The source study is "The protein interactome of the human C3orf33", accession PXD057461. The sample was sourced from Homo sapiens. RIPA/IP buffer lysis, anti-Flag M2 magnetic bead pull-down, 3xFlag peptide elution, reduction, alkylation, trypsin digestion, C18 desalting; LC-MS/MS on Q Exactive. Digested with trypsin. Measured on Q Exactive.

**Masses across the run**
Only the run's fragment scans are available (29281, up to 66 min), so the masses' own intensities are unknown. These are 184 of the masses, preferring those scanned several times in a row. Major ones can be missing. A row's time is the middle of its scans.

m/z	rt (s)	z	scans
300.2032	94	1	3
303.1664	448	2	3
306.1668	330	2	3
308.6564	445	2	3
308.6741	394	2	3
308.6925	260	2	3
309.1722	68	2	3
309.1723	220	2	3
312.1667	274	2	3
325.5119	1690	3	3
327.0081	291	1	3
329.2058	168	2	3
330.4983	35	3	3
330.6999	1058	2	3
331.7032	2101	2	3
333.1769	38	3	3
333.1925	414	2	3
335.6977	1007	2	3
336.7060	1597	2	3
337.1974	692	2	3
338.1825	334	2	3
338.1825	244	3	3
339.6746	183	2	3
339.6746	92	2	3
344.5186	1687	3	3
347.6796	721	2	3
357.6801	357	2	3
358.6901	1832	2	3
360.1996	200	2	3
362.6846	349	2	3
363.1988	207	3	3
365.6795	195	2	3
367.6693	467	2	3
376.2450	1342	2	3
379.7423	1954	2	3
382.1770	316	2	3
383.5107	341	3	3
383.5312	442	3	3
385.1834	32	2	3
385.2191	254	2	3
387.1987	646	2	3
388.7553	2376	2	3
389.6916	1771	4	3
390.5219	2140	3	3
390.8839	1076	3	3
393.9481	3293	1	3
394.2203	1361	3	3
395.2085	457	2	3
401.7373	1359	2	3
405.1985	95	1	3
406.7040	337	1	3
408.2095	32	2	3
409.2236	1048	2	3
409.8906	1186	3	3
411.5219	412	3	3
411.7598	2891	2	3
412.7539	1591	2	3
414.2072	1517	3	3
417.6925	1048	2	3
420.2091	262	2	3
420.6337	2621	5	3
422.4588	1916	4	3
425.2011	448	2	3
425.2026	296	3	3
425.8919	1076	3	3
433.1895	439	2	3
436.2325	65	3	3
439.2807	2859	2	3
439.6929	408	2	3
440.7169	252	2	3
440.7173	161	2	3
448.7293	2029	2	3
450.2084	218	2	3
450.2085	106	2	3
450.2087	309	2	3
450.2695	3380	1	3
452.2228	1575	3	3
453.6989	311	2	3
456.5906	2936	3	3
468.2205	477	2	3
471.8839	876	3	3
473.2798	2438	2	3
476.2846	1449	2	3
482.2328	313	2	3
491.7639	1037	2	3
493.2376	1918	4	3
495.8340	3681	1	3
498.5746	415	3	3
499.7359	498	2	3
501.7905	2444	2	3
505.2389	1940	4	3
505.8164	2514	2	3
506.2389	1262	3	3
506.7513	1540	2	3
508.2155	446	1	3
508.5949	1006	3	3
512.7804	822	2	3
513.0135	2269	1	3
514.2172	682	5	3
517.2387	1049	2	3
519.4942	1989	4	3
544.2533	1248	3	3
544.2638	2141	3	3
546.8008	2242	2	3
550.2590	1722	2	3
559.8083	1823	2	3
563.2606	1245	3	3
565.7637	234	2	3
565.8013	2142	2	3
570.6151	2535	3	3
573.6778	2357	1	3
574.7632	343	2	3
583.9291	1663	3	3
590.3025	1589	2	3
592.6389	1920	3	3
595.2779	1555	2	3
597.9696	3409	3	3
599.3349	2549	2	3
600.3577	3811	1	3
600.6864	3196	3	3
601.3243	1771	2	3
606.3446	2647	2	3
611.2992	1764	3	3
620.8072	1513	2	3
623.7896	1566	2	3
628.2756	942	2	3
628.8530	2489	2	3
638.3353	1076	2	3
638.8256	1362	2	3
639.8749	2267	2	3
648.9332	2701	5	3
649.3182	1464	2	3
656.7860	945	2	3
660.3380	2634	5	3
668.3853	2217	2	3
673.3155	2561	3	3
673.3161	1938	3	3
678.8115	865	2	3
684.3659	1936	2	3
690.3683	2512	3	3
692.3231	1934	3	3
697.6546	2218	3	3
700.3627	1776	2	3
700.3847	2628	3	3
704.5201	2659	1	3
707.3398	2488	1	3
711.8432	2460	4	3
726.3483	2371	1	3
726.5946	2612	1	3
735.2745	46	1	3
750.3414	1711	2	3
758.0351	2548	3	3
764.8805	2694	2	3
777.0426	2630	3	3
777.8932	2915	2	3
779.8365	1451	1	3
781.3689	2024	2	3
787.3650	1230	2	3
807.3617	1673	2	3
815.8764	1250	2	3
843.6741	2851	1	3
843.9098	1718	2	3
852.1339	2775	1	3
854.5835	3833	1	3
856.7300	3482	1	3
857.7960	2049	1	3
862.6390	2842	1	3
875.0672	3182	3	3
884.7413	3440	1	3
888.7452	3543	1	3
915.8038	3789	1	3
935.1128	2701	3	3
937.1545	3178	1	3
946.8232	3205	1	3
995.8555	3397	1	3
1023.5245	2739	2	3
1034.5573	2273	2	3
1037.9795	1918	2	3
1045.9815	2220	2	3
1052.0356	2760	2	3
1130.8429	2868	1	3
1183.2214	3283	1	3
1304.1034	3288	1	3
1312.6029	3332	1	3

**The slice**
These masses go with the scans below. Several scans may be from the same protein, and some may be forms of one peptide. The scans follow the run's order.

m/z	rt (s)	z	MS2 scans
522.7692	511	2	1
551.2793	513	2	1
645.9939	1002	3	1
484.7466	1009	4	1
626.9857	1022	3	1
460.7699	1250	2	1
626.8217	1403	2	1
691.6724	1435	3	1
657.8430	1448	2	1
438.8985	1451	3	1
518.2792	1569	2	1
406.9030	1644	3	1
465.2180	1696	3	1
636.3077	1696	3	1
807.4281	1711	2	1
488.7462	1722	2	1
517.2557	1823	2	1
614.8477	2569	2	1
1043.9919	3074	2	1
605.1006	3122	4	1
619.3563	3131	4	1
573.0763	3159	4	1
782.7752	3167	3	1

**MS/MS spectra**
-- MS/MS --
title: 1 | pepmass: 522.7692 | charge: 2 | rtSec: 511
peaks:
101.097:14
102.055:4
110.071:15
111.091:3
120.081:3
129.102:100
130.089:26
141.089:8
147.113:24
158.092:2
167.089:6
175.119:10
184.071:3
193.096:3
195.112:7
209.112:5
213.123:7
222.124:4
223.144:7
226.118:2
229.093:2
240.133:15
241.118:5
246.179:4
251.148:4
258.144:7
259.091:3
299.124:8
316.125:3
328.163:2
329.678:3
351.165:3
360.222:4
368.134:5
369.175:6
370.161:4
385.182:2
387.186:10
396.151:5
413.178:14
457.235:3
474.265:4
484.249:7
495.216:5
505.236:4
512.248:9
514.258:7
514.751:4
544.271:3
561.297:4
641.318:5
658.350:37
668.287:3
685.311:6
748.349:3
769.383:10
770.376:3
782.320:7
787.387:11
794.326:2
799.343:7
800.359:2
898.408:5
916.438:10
Rank 1: KEEPSNNVK
Confidence: high
Source protein: Importin subunit beta-1 (KPNB1, Q14974)
Labelled peaks: 147.113 [y1]; 246.179 [y2]; 360.222 [y3]; 474.265 [y4]; 561.297 [y5]; 658.350 [y6]; 329.678 [y6^2]; 787.387 [y7]; 916.438 [y8]; 258.144 [b2]; 387.186 [b3]; 685.311 [b6]; 129.102 [y1-H2O]; 457.235 [y4-NH3]; 544.271 [y5-NH3]; 641.318 [y6-NH3]; 769.383 [y7-H2O]; 240.133 [b2-H2O]; 241.118 [b2-NH3]; 369.175 [b3-H2O]; 370.161 [b3-NH3]; 668.287 [b6-NH3]; 782.320 [b7-NH3]; 514.258 [precursor-NH3^2]; 316.125 [internal SNN]; 328.163 [internal NNV]; 413.178 [internal PSNN]; 512.248 [internal PSNNV]; 102.055 [immonium E]

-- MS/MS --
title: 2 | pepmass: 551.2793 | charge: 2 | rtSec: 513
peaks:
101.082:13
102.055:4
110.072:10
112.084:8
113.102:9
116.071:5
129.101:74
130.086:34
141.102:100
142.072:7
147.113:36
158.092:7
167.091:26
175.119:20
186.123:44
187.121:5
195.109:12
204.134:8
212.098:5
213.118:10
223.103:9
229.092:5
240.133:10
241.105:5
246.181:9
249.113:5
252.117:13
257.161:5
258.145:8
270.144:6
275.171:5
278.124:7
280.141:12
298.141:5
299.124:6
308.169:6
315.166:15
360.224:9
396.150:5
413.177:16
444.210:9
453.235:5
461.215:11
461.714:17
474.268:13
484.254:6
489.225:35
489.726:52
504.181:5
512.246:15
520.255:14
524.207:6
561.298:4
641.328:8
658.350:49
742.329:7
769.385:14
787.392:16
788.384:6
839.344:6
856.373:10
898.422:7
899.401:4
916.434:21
Compared with scan 1, this peptide measures about 57.02 Da heavier. Shared peaks include scan 1's y1, y2, y3, y4, y5, y6, y7 and y8. Shifted by that mass: scan 1's b2 to 315.166, b3 to 444.210, b6 to 742.329.
Rank 1: (cam)-KEEPSNNVK
Confidence: medium
Lower-ranked matches: K(cam)EEPSNNVK [very low]
Source protein: Importin subunit beta-1 (KPNB1, Q14974)
Labelled peaks (first sequence): 147.113 [y1]; 246.181 [y2]; 360.224 [y3]; 474.268 [y4]; 561.298 [y5]; 658.350 [y6]; 787.392 [y7]; 916.434 [y8]; 186.123 [b1]; 315.166 [b2]; 444.210 [b3]; 742.329 [b6]; 856.373 [b7]; 129.101 [y1-H2O]; 130.086 [y1-NH3]; 641.328 [y6-NH3]; 769.385 [y7-H2O]; 898.422 [y8-H2O]; 899.401 [y8-NH3]; 298.141 [b2-NH3]; 839.344 [b7-NH3]; 413.177 [internal PSNN]; 512.246 [internal PSNNV]; 102.055 [immonium E]

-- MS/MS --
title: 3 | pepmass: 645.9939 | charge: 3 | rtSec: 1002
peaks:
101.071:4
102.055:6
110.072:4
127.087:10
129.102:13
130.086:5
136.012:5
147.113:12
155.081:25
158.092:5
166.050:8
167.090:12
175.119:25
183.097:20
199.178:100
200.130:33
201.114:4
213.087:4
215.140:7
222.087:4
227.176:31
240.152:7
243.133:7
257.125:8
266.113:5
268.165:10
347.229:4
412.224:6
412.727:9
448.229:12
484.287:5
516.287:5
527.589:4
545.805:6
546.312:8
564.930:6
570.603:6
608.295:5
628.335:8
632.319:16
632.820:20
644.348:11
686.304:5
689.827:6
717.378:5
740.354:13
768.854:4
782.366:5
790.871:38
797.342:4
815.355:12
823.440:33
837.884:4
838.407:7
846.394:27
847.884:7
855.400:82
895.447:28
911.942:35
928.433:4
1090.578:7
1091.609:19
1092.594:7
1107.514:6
Rank 1: LLETTDRPDGH(cam)QNNLR
Confidence: medium
Source protein: Importin subunit beta-1 (KPNB1, Q14974), if the peptide is right
Labelled peaks: 175.119 [y1]; 516.287 [y4]; 644.348 [y5]; 895.447 [y7]; 448.229 [y7^2]; 1107.514 [y9]; 632.319 [y10^2]; 689.827 [y11^2]; 740.354 [y12^2]; 790.871 [y13^2]; 527.589 [y13^3]; 855.400 [y14^2]; 570.603 [y14^3]; 911.942 [y15^2]; 608.295 [y15^3]; 227.176 [b2]; 158.092 [y1-NH3]; 782.366 [y13-NH3^2]; 846.394 [y14-H2O^2]; 199.178 [a2]; 213.087 [internal PD]; 215.140 [internal LE-CO]; 243.133 [internal LE]; 101.071 [immonium Q]; 102.055 [immonium E]; 110.072 [immonium H]; 632.820 [y10^2 M+1]

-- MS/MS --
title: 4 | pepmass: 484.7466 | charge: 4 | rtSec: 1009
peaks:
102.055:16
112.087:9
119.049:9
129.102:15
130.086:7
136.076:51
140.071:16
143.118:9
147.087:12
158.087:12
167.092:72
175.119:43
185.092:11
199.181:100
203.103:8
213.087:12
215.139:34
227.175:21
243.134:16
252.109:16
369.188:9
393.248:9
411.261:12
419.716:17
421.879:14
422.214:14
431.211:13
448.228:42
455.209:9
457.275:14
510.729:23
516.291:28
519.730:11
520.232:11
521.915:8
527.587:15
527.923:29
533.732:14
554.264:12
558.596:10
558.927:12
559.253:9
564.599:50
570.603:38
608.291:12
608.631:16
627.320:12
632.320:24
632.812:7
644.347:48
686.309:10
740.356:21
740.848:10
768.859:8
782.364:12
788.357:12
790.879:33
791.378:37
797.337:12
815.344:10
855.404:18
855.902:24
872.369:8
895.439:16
Rank 1: LLETTDRPDGH(cam)QNNLR
Confidence: fairly high
Source protein: Importin subunit beta-1 (KPNB1, Q14974)
Labelled peaks: 175.119 [y1]; 516.291 [y4]; 644.347 [y5]; 419.716 [y6^2]; 895.439 [y7]; 448.228 [y7^2]; 554.264 [y9^2]; 632.320 [y10^2]; 421.879 [y10^3]; 740.356 [y12^2]; 790.879 [y13^2]; 527.587 [y13^3]; 855.404 [y14^2]; 570.603 [y14^3]; 608.291 [y15^3]; 227.175 [b2]; 457.275 [b4]; 627.320 [y5-NH3]; 782.364 [y13-NH3^2]; 199.181 [a2]; 185.092 [internal PD-CO]; 203.103 [internal TT]; 213.087 [internal PD]; 215.139 [internal LE-CO]; 243.134 [internal LE]; 252.109 [internal GH(cam)]; 369.188 [internal DRP]; 102.055 [immonium E]; 112.087 [immonium R-NH3]; 422.214 [y10^3 M+1]; 608.631 [y15^3 M+1]; 791.378 [y13^2 M+1]; 855.902 [y14^2 M+1]

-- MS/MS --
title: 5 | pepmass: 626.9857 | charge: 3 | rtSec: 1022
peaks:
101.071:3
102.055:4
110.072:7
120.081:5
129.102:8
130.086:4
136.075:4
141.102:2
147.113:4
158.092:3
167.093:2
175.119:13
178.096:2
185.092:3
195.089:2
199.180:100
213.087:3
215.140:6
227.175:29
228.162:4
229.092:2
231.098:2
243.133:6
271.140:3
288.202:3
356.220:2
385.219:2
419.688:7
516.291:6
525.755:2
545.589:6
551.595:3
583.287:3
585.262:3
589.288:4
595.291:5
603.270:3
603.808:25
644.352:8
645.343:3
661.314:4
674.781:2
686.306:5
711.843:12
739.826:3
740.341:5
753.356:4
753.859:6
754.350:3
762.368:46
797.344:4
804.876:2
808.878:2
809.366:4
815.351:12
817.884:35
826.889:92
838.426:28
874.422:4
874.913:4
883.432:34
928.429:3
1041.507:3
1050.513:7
Compared with scan 4, this peptide measures about 57.02 Da lighter. The peaks in common include that scan's b2, y1, y4 and y5. Moved by the same mass, divided by the ion's charge: that scan's y7 to 838.426, y9^2 to 525.755, y10^2 to 603.808, y12^2 to 711.843, y13^2 to 762.368.
Rank 1: LLETTDRPDGHQNNLR
Confidence: high
Source protein: Importin subunit beta-1 (KPNB1, Q14974)
Labelled peaks: 175.119 [y1]; 288.202 [y2]; 516.291 [y4]; 644.352 [y5]; 838.426 [y7]; 1050.513 [y9]; 525.755 [y9^2]; 603.808 [y10^2]; 661.314 [y11^2]; 711.843 [y12^2]; 762.368 [y13^2]; 826.889 [y14^2]; 551.595 [y14^3]; 883.432 [y15^2]; 589.288 [y15^3]; 227.175 [b2]; 356.220 [b3]; 1041.507 [b9]; 158.092 [y1-NH3]; 385.219 [y3-NH3]; 595.291 [y10-NH3^2]; 753.356 [y13-H2O^2]; 753.859 [y13-NH3^2]; 817.884 [y14-H2O^2]; 874.422 [y15-H2O^2]; 874.913 [y15-NH3^2]; 199.180 [a2]; 167.093 [internal GH-CO]; 185.092 [internal PD-CO]; 195.089 [internal GH]; 213.087 [internal PD]; 215.140 [internal LE-CO]; 229.092 [internal NN]; 231.098 [internal ET]; 243.133 [internal LE]; 101.071 [immonium Q]; 102.055 [immonium E]; 110.072 [immonium H]

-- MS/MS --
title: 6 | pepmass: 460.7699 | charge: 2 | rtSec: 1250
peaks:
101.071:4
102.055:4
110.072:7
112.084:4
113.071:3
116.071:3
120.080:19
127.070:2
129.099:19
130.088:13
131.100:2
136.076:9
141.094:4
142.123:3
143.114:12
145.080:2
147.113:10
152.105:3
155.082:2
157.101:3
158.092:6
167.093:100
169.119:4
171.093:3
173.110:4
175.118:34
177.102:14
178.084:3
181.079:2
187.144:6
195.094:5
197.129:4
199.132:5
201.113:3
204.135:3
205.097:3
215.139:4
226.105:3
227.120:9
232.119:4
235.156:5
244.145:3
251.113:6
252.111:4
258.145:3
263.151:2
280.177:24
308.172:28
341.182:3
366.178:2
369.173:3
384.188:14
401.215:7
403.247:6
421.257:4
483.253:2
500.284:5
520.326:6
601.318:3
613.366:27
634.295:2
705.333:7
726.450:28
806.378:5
Rank 1: H(cam)LLVPER
Confidence: low
Lower-ranked matches: (cam)-HLLVPER [very low]
Source protein: Nuclear pore complex protein Nup214 (NUP214, P35658)
Labelled peaks (first sequence): 175.118 [y1]; 401.215 [y3]; 500.284 [y4]; 613.366 [y5]; 726.450 [y6]; 308.172 [b2]; 421.257 [b3]; 520.326 [b4]; 158.092 [y1-NH3]; 384.188 [y3-NH3]; 483.253 [y4-NH3]; 403.247 [b3-H2O]; 167.093 [a1]; 280.177 [a2]; 197.129 [internal VP]; 102.055 [immonium E]; 110.072 [immonium H]

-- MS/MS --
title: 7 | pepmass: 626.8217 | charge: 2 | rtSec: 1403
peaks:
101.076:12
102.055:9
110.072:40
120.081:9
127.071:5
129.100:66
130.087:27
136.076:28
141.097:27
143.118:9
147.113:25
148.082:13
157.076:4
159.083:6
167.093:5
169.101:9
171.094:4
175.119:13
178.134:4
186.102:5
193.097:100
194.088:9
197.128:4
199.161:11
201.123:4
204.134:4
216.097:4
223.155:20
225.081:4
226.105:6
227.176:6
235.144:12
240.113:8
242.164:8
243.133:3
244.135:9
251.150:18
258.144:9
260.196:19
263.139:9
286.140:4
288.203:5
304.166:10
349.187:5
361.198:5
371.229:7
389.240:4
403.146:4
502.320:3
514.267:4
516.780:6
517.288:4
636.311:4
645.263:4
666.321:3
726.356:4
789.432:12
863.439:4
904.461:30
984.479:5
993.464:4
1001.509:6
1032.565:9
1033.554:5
Rank 1: (cam)-YKDGTELELK
Confidence: fairly high
Source protein: Delta(14)-sterol reductase LBR (LBR, Q14739)
Labelled peaks: 147.113 [y1]; 260.196 [y2]; 389.240 [y3]; 502.320 [y4]; 789.432 [y7]; 904.461 [y8]; 1032.565 [y9]; 516.780 [y9^2]; 349.187 [b2]; 993.464 [b8]; 129.100 [y1-H2O]; 130.087 [y1-NH3]; 371.229 [y3-H2O]; 193.097 [a1]; 403.146 [internal DGTE]; 102.055 [immonium E]; 136.076 [immonium Y]

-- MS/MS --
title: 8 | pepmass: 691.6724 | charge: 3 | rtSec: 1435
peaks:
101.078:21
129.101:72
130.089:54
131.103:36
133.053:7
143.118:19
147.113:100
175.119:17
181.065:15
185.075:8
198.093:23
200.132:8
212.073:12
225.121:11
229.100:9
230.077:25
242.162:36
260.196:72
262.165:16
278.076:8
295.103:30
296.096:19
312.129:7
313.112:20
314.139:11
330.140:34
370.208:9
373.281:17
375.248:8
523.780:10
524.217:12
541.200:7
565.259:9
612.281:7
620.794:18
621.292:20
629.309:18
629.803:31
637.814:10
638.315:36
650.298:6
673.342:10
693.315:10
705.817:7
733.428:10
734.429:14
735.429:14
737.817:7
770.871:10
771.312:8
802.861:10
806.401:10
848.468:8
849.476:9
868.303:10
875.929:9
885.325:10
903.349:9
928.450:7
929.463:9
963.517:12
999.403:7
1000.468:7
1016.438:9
Rank 1: LQQVLQM(ox)ESH(cam)IQSTSDR
Confidence: very low
Source protein: Importin subunit beta-1 (KPNB1, Q14974), if the peptide is right
Labelled peaks: 175.119 [y1]; 565.259 [y5]; 693.315 [y6]; 806.401 [y7]; 1000.468 [y8]; 802.861 [y13^2]; 370.208 [b3]; 737.817 [y12-NH3^2]; 770.871 [y13-CH4SO^2]; 225.121 [b2-NH3]

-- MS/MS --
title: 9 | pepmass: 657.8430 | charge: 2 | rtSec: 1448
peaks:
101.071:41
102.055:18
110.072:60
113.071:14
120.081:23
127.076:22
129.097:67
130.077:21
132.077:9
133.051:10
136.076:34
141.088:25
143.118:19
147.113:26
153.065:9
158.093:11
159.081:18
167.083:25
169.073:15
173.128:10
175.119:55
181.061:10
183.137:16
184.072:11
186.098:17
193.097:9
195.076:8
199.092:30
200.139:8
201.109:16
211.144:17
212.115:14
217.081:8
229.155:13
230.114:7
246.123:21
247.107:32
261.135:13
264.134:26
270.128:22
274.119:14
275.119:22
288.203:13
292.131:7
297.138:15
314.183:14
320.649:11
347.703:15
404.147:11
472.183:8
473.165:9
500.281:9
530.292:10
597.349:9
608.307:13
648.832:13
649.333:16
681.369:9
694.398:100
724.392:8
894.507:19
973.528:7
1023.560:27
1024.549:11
Rank 1: QYESLPATHIR
Confidence: high
Source protein: Metastasis-associated protein MTA3 (MTA3, Q9BTC8)
Labelled peaks: 175.119 [y1]; 288.203 [y2]; 597.349 [y5]; 694.398 [y6]; 347.703 [y6^2]; 894.507 [y8]; 1023.560 [y9]; 292.131 [b2]; 158.093 [y1-NH3]; 274.119 [b2-H2O]; 404.147 [b3-NH3]; 101.071 [a1]; 264.134 [a2]; 648.832 [precursor-H2O^2]; 649.333 [precursor-NH3^2]; 102.055 [immonium E]; 110.072 [immonium H]; 136.076 [immonium Y]

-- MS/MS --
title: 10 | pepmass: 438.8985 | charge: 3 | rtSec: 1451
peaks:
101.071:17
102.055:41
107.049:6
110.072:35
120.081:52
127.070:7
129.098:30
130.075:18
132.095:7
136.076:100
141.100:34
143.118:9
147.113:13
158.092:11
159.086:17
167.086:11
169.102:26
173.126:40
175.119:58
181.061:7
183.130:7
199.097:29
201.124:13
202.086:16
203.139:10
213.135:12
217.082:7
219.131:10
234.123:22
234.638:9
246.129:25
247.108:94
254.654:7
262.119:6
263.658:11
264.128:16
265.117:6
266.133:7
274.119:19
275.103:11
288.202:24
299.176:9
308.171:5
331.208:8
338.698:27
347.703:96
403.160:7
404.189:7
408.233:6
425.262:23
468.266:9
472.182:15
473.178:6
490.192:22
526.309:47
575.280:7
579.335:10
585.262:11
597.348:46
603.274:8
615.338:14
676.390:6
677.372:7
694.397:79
The same neutral mass as scan 9, in a different charge state and at about the same time. Shared peaks include scan 9's y1, y2, y5, y6 and y6^2.
Rank 1: QYESLPATHIR
Confidence: high
Source protein: Metastasis-associated protein MTA3 (MTA3, Q9BTC8)
Labelled peaks: 175.119 [y1]; 288.202 [y2]; 425.262 [y3]; 213.135 [y3^2]; 526.309 [y4]; 263.658 [y4^2]; 597.348 [y5]; 299.176 [y5^2]; 694.397 [y6]; 347.703 [y6^2]; 158.092 [y1-NH3]; 408.233 [y3-NH3]; 254.654 [y4-H2O^2]; 579.335 [y5-H2O]; 676.390 [y6-H2O]; 677.372 [y6-NH3]; 338.698 [y6-H2O^2]; 274.119 [b2-H2O]; 275.103 [b2-NH3]; 403.160 [b3-H2O]; 490.192 [b4-H2O]; 603.274 [b5-H2O]; 101.071 [a1]; 201.124 [internal SL]; 217.082 [internal ES]; 102.055 [immonium E]; 110.072 [immonium H]; 136.076 [immonium Y]

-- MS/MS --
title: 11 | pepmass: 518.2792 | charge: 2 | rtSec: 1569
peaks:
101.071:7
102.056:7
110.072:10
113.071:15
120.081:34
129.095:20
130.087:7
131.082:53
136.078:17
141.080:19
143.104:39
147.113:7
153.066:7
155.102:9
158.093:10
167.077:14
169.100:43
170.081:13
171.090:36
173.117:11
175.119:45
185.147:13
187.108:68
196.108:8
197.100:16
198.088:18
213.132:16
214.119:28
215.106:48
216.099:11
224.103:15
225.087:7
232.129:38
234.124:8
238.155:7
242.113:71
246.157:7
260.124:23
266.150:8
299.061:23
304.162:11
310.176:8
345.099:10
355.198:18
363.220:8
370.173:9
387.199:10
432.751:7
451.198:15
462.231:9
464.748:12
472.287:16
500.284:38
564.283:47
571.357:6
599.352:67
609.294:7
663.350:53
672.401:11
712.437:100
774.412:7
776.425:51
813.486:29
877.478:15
Rank 1: (cam)-TTLVIM(ox)ER
Confidence: fairly high
Source protein: Importin subunit beta-1 (KPNB1, Q14974)
Labelled peaks: 175.119 [y1]; 304.162 [y2]; 451.198 [y3]; 564.283 [y4]; 663.350 [y5]; 877.478 [y7]; 260.124 [b2]; 158.093 [y1-NH3]; 387.199 [y3-CH4SO]; 500.284 [y4-CH4SO]; 599.352 [y5-CH4SO]; 712.437 [y6-CH4SO]; 813.486 [y7-CH4SO]; 242.113 [b2-H2O]; 355.198 [b3-H2O]; 131.082 [a1]; 232.129 [a2]; 102.056 [immonium E]

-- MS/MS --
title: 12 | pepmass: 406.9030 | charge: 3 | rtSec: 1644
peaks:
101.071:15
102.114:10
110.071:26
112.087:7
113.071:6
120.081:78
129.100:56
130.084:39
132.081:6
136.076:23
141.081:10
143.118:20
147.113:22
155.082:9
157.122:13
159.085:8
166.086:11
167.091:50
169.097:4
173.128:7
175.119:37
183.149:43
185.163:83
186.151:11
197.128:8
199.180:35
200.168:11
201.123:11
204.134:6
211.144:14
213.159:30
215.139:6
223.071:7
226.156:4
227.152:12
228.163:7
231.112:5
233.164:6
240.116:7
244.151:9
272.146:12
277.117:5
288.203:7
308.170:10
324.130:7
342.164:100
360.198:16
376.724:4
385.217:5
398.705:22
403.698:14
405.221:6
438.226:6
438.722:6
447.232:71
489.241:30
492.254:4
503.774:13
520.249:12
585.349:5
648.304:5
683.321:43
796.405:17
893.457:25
Rank 1: VLIPIH(cam)EANR
Confidence: medium
Source protein: Dedicator of cytokinesis protein 7 (DOCK7, Q96N67), if the peptide is right
Labelled peaks: 175.119 [y1]; 360.198 [y3]; 489.241 [y4]; 683.321 [y5]; 342.164 [y5^2]; 796.405 [y6]; 398.705 [y6^2]; 893.457 [y7]; 447.232 [y7^2]; 503.774 [y8^2]; 213.159 [b2]; 438.226 [y7-H2O^2]; 438.722 [y7-NH3^2]; 185.163 [a2]; 183.149 [internal IP-CO]; 211.144 [internal IP]; 308.170 [internal IH(cam)]; 324.130 [internal H(cam)E]; 405.221 [internal PIH(cam)]; 110.071 [immonium H]; 112.087 [immonium R-NH3]

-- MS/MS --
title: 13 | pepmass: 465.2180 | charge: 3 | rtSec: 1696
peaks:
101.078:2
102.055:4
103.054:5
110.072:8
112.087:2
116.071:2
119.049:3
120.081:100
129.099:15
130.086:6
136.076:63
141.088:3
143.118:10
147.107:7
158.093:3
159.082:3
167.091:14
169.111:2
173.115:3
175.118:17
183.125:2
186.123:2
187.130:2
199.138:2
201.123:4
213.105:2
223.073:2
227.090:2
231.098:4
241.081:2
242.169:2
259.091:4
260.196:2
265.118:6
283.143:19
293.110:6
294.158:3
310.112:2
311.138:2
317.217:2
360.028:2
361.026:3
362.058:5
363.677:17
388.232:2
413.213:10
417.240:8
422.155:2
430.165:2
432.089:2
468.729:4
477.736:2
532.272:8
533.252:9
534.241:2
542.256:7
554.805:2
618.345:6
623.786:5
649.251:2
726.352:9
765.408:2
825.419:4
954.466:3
Rank 1: FYEEVH(cam)DLER
Confidence: medium
Source protein: Nucleosome assembly protein 1-like 1 (NAP1L1, P55209) (or a close relative), if the peptide is right
Labelled peaks: 175.118 [y1]; 417.240 [y3]; 532.272 [y4]; 726.352 [y5]; 363.677 [y5^2]; 825.419 [y6]; 413.213 [y6^2]; 954.466 [y7]; 477.736 [y7^2]; 542.256 [y8^2]; 623.786 [y9^2]; 311.138 [b2]; 158.093 [y1-NH3]; 468.729 [y7-H2O^2]; 533.252 [y8-H2O^2]; 283.143 [a2]; 231.098 [internal EE-CO]; 241.081 [internal EE-H2O]; 259.091 [internal EE]; 265.118 [internal YE-CO]; 293.110 [internal YE]; 310.112 [internal H(cam)D]; 422.155 [internal YEE]; 102.055 [immonium E]; 110.072 [immonium H]; 112.087 [immonium R-NH3]; 120.081 [immonium F]; 136.076 [immonium Y]

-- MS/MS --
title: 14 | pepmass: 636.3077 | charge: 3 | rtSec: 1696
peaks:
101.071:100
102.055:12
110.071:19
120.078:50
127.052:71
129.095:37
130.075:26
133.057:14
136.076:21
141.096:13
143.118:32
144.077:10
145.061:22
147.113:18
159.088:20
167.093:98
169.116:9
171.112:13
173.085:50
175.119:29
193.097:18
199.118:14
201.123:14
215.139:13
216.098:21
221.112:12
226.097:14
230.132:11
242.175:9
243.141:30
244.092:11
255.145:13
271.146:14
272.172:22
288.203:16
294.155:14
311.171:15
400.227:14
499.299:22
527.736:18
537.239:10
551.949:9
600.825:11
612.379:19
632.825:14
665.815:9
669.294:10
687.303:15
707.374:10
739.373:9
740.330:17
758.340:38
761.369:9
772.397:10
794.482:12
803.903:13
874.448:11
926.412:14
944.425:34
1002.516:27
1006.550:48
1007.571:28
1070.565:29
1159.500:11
Rank 1: GDQENVH(cam)PDVM(ox)LVQPR
Confidence: medium
Source protein: Importin subunit beta-1 (KPNB1, Q14974), if the peptide is right
Labelled peaks: 175.119 [y1]; 272.172 [y2]; 400.227 [y3]; 499.299 [y4]; 612.379 [y5]; 1070.565 [y9]; 632.825 [y10^2]; 803.903 [y13^2]; 255.145 [y2-NH3]; 794.482 [y7-CH4SO]; 600.825 [y10-CH4SO^2]; 145.061 [a2]; 101.071 [immonium Q]; 102.055 [immonium E]; 110.071 [immonium H]

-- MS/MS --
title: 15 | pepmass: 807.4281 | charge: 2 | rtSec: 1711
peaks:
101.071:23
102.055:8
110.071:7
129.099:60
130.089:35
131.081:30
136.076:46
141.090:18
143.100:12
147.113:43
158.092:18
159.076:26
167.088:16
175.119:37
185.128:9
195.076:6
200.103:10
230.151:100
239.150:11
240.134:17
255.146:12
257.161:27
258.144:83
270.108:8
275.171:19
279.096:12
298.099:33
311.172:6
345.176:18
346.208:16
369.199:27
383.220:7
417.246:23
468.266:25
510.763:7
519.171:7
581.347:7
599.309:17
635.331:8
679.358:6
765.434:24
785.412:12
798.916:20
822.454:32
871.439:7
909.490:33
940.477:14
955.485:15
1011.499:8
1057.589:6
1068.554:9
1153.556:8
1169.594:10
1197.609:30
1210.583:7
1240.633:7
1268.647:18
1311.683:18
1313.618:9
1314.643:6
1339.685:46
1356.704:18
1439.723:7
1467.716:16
Rank 1: (cam)-TVSPDRLELEAAQK
Confidence: medium
Source protein: Importin subunit beta-1 (KPNB1, Q14974), if the peptide is right
Labelled peaks: 147.113 [y1]; 275.171 [y2]; 346.208 [y3]; 417.246 [y4]; 1057.589 [y9]; 1356.704 [y12]; 159.076 [b1]; 258.144 [b2]; 345.176 [b3]; 955.485 [b8]; 1197.609 [b10]; 599.309 [b10^2]; 1268.647 [b11]; 1339.685 [b12]; 257.161 [y2-H2O]; 240.134 [b2-H2O]; 131.081 [a1]; 230.151 [a2]; 1311.683 [a12]; 798.916 [precursor-NH3^2]; 200.103 [internal AQ]; 101.071 [immonium Q]; 102.055 [immonium E]

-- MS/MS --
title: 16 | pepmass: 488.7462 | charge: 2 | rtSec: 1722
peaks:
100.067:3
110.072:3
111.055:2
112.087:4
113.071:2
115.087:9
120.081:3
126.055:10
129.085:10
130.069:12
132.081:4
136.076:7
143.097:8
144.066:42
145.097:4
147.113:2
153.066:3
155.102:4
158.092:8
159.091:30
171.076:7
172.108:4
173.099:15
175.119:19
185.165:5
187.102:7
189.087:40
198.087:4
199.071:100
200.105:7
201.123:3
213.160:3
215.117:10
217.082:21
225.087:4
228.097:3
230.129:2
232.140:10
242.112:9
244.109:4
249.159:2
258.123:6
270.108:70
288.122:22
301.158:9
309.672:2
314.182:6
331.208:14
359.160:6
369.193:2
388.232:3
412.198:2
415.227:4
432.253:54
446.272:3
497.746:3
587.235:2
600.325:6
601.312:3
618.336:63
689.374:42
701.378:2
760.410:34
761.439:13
Rank 1: DTAAWTVGR
Confidence: high
Source protein: Importin subunit beta-1 (KPNB1, Q14974)
Labelled peaks: 175.119 [y1]; 232.140 [y2]; 331.208 [y3]; 432.253 [y4]; 618.336 [y5]; 309.672 [y5^2]; 689.374 [y6]; 760.410 [y7]; 217.082 [b2]; 288.122 [b3]; 359.160 [b4]; 158.092 [y1-NH3]; 215.117 [y2-NH3]; 314.182 [y3-NH3]; 415.227 [y4-NH3]; 600.325 [y5-H2O]; 601.312 [y5-NH3]; 301.158 [y5-NH3^2]; 199.071 [b2-H2O]; 270.108 [b3-H2O]; 189.087 [a2]; 201.123 [internal TV]; 230.129 [internal AW-CO]; 258.123 [internal AW]; 112.087 [immonium R-NH3]; 159.091 [immonium W]

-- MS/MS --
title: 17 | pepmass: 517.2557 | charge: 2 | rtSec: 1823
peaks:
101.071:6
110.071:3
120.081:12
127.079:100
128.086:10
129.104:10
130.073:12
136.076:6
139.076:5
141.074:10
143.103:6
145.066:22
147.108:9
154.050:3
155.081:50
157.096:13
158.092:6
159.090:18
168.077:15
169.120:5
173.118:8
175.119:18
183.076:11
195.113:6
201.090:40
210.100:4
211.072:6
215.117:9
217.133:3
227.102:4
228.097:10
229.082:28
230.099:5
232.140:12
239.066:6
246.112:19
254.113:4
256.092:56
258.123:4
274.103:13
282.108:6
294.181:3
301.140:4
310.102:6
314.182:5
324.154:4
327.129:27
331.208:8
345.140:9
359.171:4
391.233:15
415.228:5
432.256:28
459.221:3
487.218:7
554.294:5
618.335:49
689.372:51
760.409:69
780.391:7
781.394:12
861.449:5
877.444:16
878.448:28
Against scan 16, this peptide measures about 57.02 Da heavier. Shared peaks include scan 16's y1, y2, y3, y4, y5, y6 and y7. Moved by the same mass: scan 16's b2 to 274.103, b3 to 345.140.
Rank 1: (cam)-DTAAWTVGR
Confidence: medium
Lower-ranked matches: D(cam)TAAWTVGR [very low]
Source protein: Importin subunit beta-1 (KPNB1, Q14974)
Labelled peaks (first sequence): 175.119 [y1]; 232.140 [y2]; 331.208 [y3]; 432.256 [y4]; 618.335 [y5]; 689.372 [y6]; 760.409 [y7]; 861.449 [y8]; 274.103 [b2]; 345.140 [b3]; 158.092 [y1-NH3]; 314.182 [y3-NH3]; 415.228 [y4-NH3]; 256.092 [b2-H2O]; 327.129 [b3-H2O]; 129.104 [internal VG-CO]; 157.096 [internal VG]; 258.123 [internal AW]; 359.171 [internal AWT]; 159.090 [immonium W]

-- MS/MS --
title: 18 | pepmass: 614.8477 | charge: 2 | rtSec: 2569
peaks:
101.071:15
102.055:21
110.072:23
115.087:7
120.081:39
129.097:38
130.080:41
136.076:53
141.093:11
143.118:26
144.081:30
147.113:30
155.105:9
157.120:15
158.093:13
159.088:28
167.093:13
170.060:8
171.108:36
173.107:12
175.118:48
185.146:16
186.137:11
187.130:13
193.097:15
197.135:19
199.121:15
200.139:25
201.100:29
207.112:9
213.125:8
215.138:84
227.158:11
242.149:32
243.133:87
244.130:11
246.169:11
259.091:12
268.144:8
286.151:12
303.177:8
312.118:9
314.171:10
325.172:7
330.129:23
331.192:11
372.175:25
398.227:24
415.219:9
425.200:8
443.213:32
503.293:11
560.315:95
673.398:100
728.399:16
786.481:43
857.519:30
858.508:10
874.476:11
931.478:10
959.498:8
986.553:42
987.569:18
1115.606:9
Rank 1: LEEAILGSIGAR
Confidence: high
Source protein: Dedicator of cytokinesis protein 7 (DOCK7, Q96N67)
Labelled peaks: 175.118 [y1]; 303.177 [y3]; 503.293 [y5]; 560.315 [y6]; 673.398 [y7]; 786.481 [y8]; 857.519 [y9]; 986.553 [y10]; 1115.606 [y11]; 243.133 [b2]; 372.175 [b3]; 443.213 [b4]; 158.093 [y1-NH3]; 286.151 [y3-NH3]; 425.200 [b4-H2O]; 215.138 [a2]; 415.219 [a4]; 242.149 [internal IGA]; 259.091 [internal EE]; 312.118 [internal EEA-H2O]; 314.171 [internal EAI]; 330.129 [internal EEA]; 102.055 [immonium E]

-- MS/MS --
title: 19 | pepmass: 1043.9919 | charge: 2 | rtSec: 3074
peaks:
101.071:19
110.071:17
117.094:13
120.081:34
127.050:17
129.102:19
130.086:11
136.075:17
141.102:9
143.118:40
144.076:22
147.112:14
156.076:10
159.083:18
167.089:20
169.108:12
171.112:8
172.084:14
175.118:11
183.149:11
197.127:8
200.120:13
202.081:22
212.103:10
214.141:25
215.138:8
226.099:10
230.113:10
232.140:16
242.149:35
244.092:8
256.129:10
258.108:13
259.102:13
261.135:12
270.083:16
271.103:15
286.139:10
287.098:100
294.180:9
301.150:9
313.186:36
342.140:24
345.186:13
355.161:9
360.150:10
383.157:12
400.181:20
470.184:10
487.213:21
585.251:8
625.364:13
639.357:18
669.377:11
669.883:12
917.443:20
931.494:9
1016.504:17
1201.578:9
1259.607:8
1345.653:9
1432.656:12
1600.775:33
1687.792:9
Rank 1: (cam)-NDLSPASSGNAVYDFFIGR
Confidence: medium
Lower-ranked matches: ND(cam)LSPASSGNAVYDFFIGR [very low]
Source protein: Delta(14)-sterol reductase LBR (LBR, Q14739), if the peptide is right
Labelled peaks (first sequence): 175.118 [y1]; 232.140 [y2]; 639.357 [y5]; 917.443 [y7]; 1016.504 [y8]; 1201.578 [y10]; 1345.653 [y12]; 1600.775 [y15]; 1687.792 [y16]; 287.098 [b2]; 400.181 [b3]; 487.213 [b4]; 383.157 [b3-NH3]; 470.184 [b4-NH3]; 144.076 [a1]; 259.102 [a2]; 256.129 [internal SPA]; 120.081 [immonium F]; 136.075 [immonium Y]

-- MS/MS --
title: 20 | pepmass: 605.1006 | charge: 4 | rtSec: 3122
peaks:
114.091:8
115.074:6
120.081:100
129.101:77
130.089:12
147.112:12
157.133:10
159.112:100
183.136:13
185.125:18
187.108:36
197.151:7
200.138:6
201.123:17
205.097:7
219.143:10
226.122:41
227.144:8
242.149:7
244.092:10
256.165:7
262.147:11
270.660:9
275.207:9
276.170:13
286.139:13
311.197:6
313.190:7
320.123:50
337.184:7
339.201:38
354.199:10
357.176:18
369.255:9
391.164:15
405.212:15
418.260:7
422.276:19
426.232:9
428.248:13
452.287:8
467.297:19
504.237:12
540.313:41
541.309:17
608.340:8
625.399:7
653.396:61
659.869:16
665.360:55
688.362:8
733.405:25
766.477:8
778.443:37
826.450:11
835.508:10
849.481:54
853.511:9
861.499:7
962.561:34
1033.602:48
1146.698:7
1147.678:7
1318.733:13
Rank 1: SVKPQILSVFGDIALAIGGEFKK
Confidence: high
Source protein: Importin subunit beta-1 (KPNB1, Q14974)
Labelled peaks: 147.112 [y1]; 275.207 [y2]; 422.276 [y3]; 608.340 [y5]; 665.360 [y6]; 778.443 [y7]; 849.481 [y8]; 962.561 [y9]; 1033.602 [y10]; 1318.733 [y13]; 659.869 [y13^2]; 733.405 [y14^2]; 826.450 [y16^2]; 187.108 [b2]; 540.313 [b5]; 270.660 [b5^2]; 653.396 [b6]; 766.477 [b7]; 853.511 [b8]; 129.101 [y1-H2O]; 262.147 [b5-NH3^2]; 835.508 [b8-H2O]; 159.112 [a2]; 625.399 [a6]; 201.123 [internal LS]; 205.097 [internal FG]; 242.149 [internal QI]; 244.092 [internal GGE]; 256.165 [internal ALA]; 276.170 [internal FK]; 286.139 [internal GDI]; 320.123 [internal FGD]; 339.201 [internal PQI]; 357.176 [internal GDIA]; 405.212 [internal EFK]; 452.287 [internal PQIL]; 467.297 [internal KPQI]; 120.081 [immonium F]

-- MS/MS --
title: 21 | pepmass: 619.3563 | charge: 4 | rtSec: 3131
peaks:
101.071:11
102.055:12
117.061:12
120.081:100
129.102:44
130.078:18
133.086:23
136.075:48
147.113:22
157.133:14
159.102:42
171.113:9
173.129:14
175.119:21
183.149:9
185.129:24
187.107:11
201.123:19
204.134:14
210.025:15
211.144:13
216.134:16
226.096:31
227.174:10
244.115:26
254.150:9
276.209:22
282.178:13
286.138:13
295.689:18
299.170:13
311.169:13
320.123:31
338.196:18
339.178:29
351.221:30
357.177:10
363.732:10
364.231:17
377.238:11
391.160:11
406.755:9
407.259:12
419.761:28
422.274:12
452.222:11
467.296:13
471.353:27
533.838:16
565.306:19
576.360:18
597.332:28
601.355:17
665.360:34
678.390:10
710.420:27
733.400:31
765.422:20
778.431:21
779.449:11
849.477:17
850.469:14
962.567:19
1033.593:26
Relative to scan 20, this peptide measures about 57.02 Da heavier. Shared peaks include scan 20's y1, y3, y6, y7, y8, y9, y10 and y14^2. Moved by the same mass, divided by the ion's charge: scan 20's b5 to 597.332, b5^2 to 299.170, b6 to 710.420.
Rank 1: (cam)-SVKPQILSVFGDIALAIGGEFKK
Confidence: low
Lower-ranked matches: SVK(cam)PQILSVFGDIALAIGGEFKK [very low]
Source protein: Importin subunit beta-1 (KPNB1, Q14974), if the peptide is right
Labelled peaks (first sequence): 147.113 [y1]; 422.274 [y3]; 665.360 [y6]; 778.431 [y7]; 849.477 [y8]; 962.567 [y9]; 1033.593 [y10]; 733.400 [y14^2]; 597.332 [b5]; 299.170 [b5^2]; 710.420 [b6]; 129.102 [y1-H2O]; 216.134 [a2]; 286.138 [internal GDI]; 320.123 [internal FGD]; 357.177 [internal GDIA]; 391.160 [internal GGEF]; 467.296 [internal KPQI]; 101.071 [immonium Q]; 102.055 [immonium E]; 120.081 [immonium F]

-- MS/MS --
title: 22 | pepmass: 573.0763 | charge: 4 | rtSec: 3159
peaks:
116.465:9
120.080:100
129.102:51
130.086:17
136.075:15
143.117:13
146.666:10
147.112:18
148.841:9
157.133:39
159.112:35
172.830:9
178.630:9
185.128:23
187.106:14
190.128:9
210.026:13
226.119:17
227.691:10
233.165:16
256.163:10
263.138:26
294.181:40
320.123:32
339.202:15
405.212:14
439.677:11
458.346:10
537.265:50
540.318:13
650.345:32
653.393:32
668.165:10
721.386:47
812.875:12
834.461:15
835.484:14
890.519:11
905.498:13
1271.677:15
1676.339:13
Compared with scan 20, the neutral mass is about 128.10 Da lighter. Shared peaks include scan 20's b2, b5, b6 and y1. Moved by the same mass: that scan's y3 to 294.181 (y2 here), y6 to 537.265 (y5 here), y7 to 650.345 (y6 here), y8 to 721.386 (y7 here), y9 to 834.461 (y8 here).
Rank 1: SVKPQILSVFGDIALAIGGEFK
Confidence: high
Source protein: Importin subunit beta-1 (KPNB1, Q14974)
Labelled peaks: 147.112 [y1]; 294.181 [y2]; 537.265 [y5]; 650.345 [y6]; 721.386 [y7]; 834.461 [y8]; 905.498 [y9]; 187.106 [b2]; 540.318 [b5]; 653.393 [b6]; 1271.677 [b12]; 129.102 [y1-H2O]; 130.086 [y1-NH3]; 405.212 [y3-H2O]; 835.484 [b8-H2O]; 159.112 [a2]; 157.133 [internal IA-CO]; 185.128 [internal IA]; 226.119 [internal PQ]; 256.163 [internal ALA]; 320.123 [internal FGD]; 339.202 [internal PQI]; 120.080 [immonium F]

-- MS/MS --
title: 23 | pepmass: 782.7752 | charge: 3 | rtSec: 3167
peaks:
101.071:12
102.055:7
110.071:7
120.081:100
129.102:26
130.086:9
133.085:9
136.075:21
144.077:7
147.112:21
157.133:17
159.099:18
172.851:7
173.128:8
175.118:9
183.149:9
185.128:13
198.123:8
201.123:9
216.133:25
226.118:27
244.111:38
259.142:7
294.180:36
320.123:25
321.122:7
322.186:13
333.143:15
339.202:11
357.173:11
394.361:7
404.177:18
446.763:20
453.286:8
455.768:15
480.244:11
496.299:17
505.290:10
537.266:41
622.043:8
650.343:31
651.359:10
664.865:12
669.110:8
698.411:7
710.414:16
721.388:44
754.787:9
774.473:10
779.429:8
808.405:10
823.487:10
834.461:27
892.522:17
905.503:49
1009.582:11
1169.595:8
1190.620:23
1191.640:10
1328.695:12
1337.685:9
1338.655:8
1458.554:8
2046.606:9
Against scan 22, this peptide measures about 57.03 Da heavier. Recurring here: scan 22's y1, y2, y5, y6, y7, y8 and y9. Moved by the same mass: that scan's b6 to 710.414, b12 to 1328.695.
Rank 1: (cam)-SVKPQILSVFGDIALAIGGEFK
Confidence: low
Lower-ranked matches: SVK(cam)PQILSVFGDIALAIGGEFK [very low]
Source protein: Importin subunit beta-1 (KPNB1, Q14974), if the peptide is right
Labelled peaks (first sequence): 147.112 [y1]; 294.180 [y2]; 480.244 [y4]; 537.266 [y5]; 650.343 [y6]; 721.388 [y7]; 834.461 [y8]; 905.503 [y9]; 1190.620 [y12]; 1337.685 [y13]; 710.414 [b6]; 823.487 [b7]; 455.768 [b8^2]; 1009.582 [b9]; 1328.695 [b12]; 664.865 [b12^2]; 129.102 [y1-H2O]; 130.086 [y1-NH3]; 226.118 [b2-H2O]; 892.522 [b8-H2O]; 446.763 [b8-H2O^2]; 496.299 [b9-H2O^2]; 216.133 [a2]; 157.133 [internal IA-CO]; 173.128 [internal LS-CO]; 185.128 [internal IA]; 201.123 [internal LS]; 320.123 [internal FGD]; 339.202 [internal PQI]; 357.173 [internal GDIA]; 101.071 [immonium Q]; 102.055 [immonium E]; 120.081 [immonium F]

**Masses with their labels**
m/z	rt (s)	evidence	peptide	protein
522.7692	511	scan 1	KEEPSNNVK	KPNB1
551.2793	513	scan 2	(cam)-KEEPSNNVK (site uncertain)	KPNB1
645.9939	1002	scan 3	LLETTDRPDGH(cam)QNNLR (uncertain)	KPNB1, if the peptide is right
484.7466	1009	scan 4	LLETTDRPDGH(cam)QNNLR	KPNB1
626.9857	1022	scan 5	LLETTDRPDGHQNNLR	KPNB1
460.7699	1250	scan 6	H(cam)LLVPER (site uncertain)	NUP214
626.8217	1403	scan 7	(cam)-YKDGTELELK	LBR
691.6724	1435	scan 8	LQQVLQM(ox)ESH(cam)IQSTSDR (only a guess)	KPNB1, if the peptide is right
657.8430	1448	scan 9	QYESLPATHIR	MTA3
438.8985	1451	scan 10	QYESLPATHIR	MTA3
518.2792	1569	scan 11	(cam)-TTLVIM(ox)ER	KPNB1
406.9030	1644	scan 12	VLIPIH(cam)EANR (uncertain)	DOCK7, if the peptide is right
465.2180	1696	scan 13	FYEEVH(cam)DLER (uncertain)	NAP1L1 (or a close relative), if the peptide is right
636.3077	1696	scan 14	GDQENVH(cam)PDVM(ox)LVQPR (uncertain)	KPNB1, if the peptide is right
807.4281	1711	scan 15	(cam)-TVSPDRLELEAAQK (uncertain)	KPNB1, if the peptide is right
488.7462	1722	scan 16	DTAAWTVGR	KPNB1
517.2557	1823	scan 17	(cam)-DTAAWTVGR (site uncertain)	KPNB1
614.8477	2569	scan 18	LEEAILGSIGAR	DOCK7
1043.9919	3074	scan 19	(cam)-NDLSPASSGNAVYDFFIGR (uncertain)	LBR, if the peptide is right
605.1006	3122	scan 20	SVKPQILSVFGDIALAIGGEFKK	KPNB1
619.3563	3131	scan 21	(cam)-SVKPQILSVFGDIALAIGGEFKK (uncertain)	KPNB1, if the peptide is right
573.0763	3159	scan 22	SVKPQILSVFGDIALAIGGEFK	KPNB1
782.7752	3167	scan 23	(cam)-SVKPQILSVFGDIALAIGGEFK (uncertain)	KPNB1, if the peptide is right

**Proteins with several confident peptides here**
- Scans 1, 2, 4, 5, 11, 16, 17, 20 and 22: 6 peptides of Importin subunit beta-1 (KPNB1, Q14974). These scans cover residues 183-191, 426-434, 510-525, 550-557 and 708-730 of its 876 residues. Scans 3, 8, 14, 15, 21 and 23 may belong here too.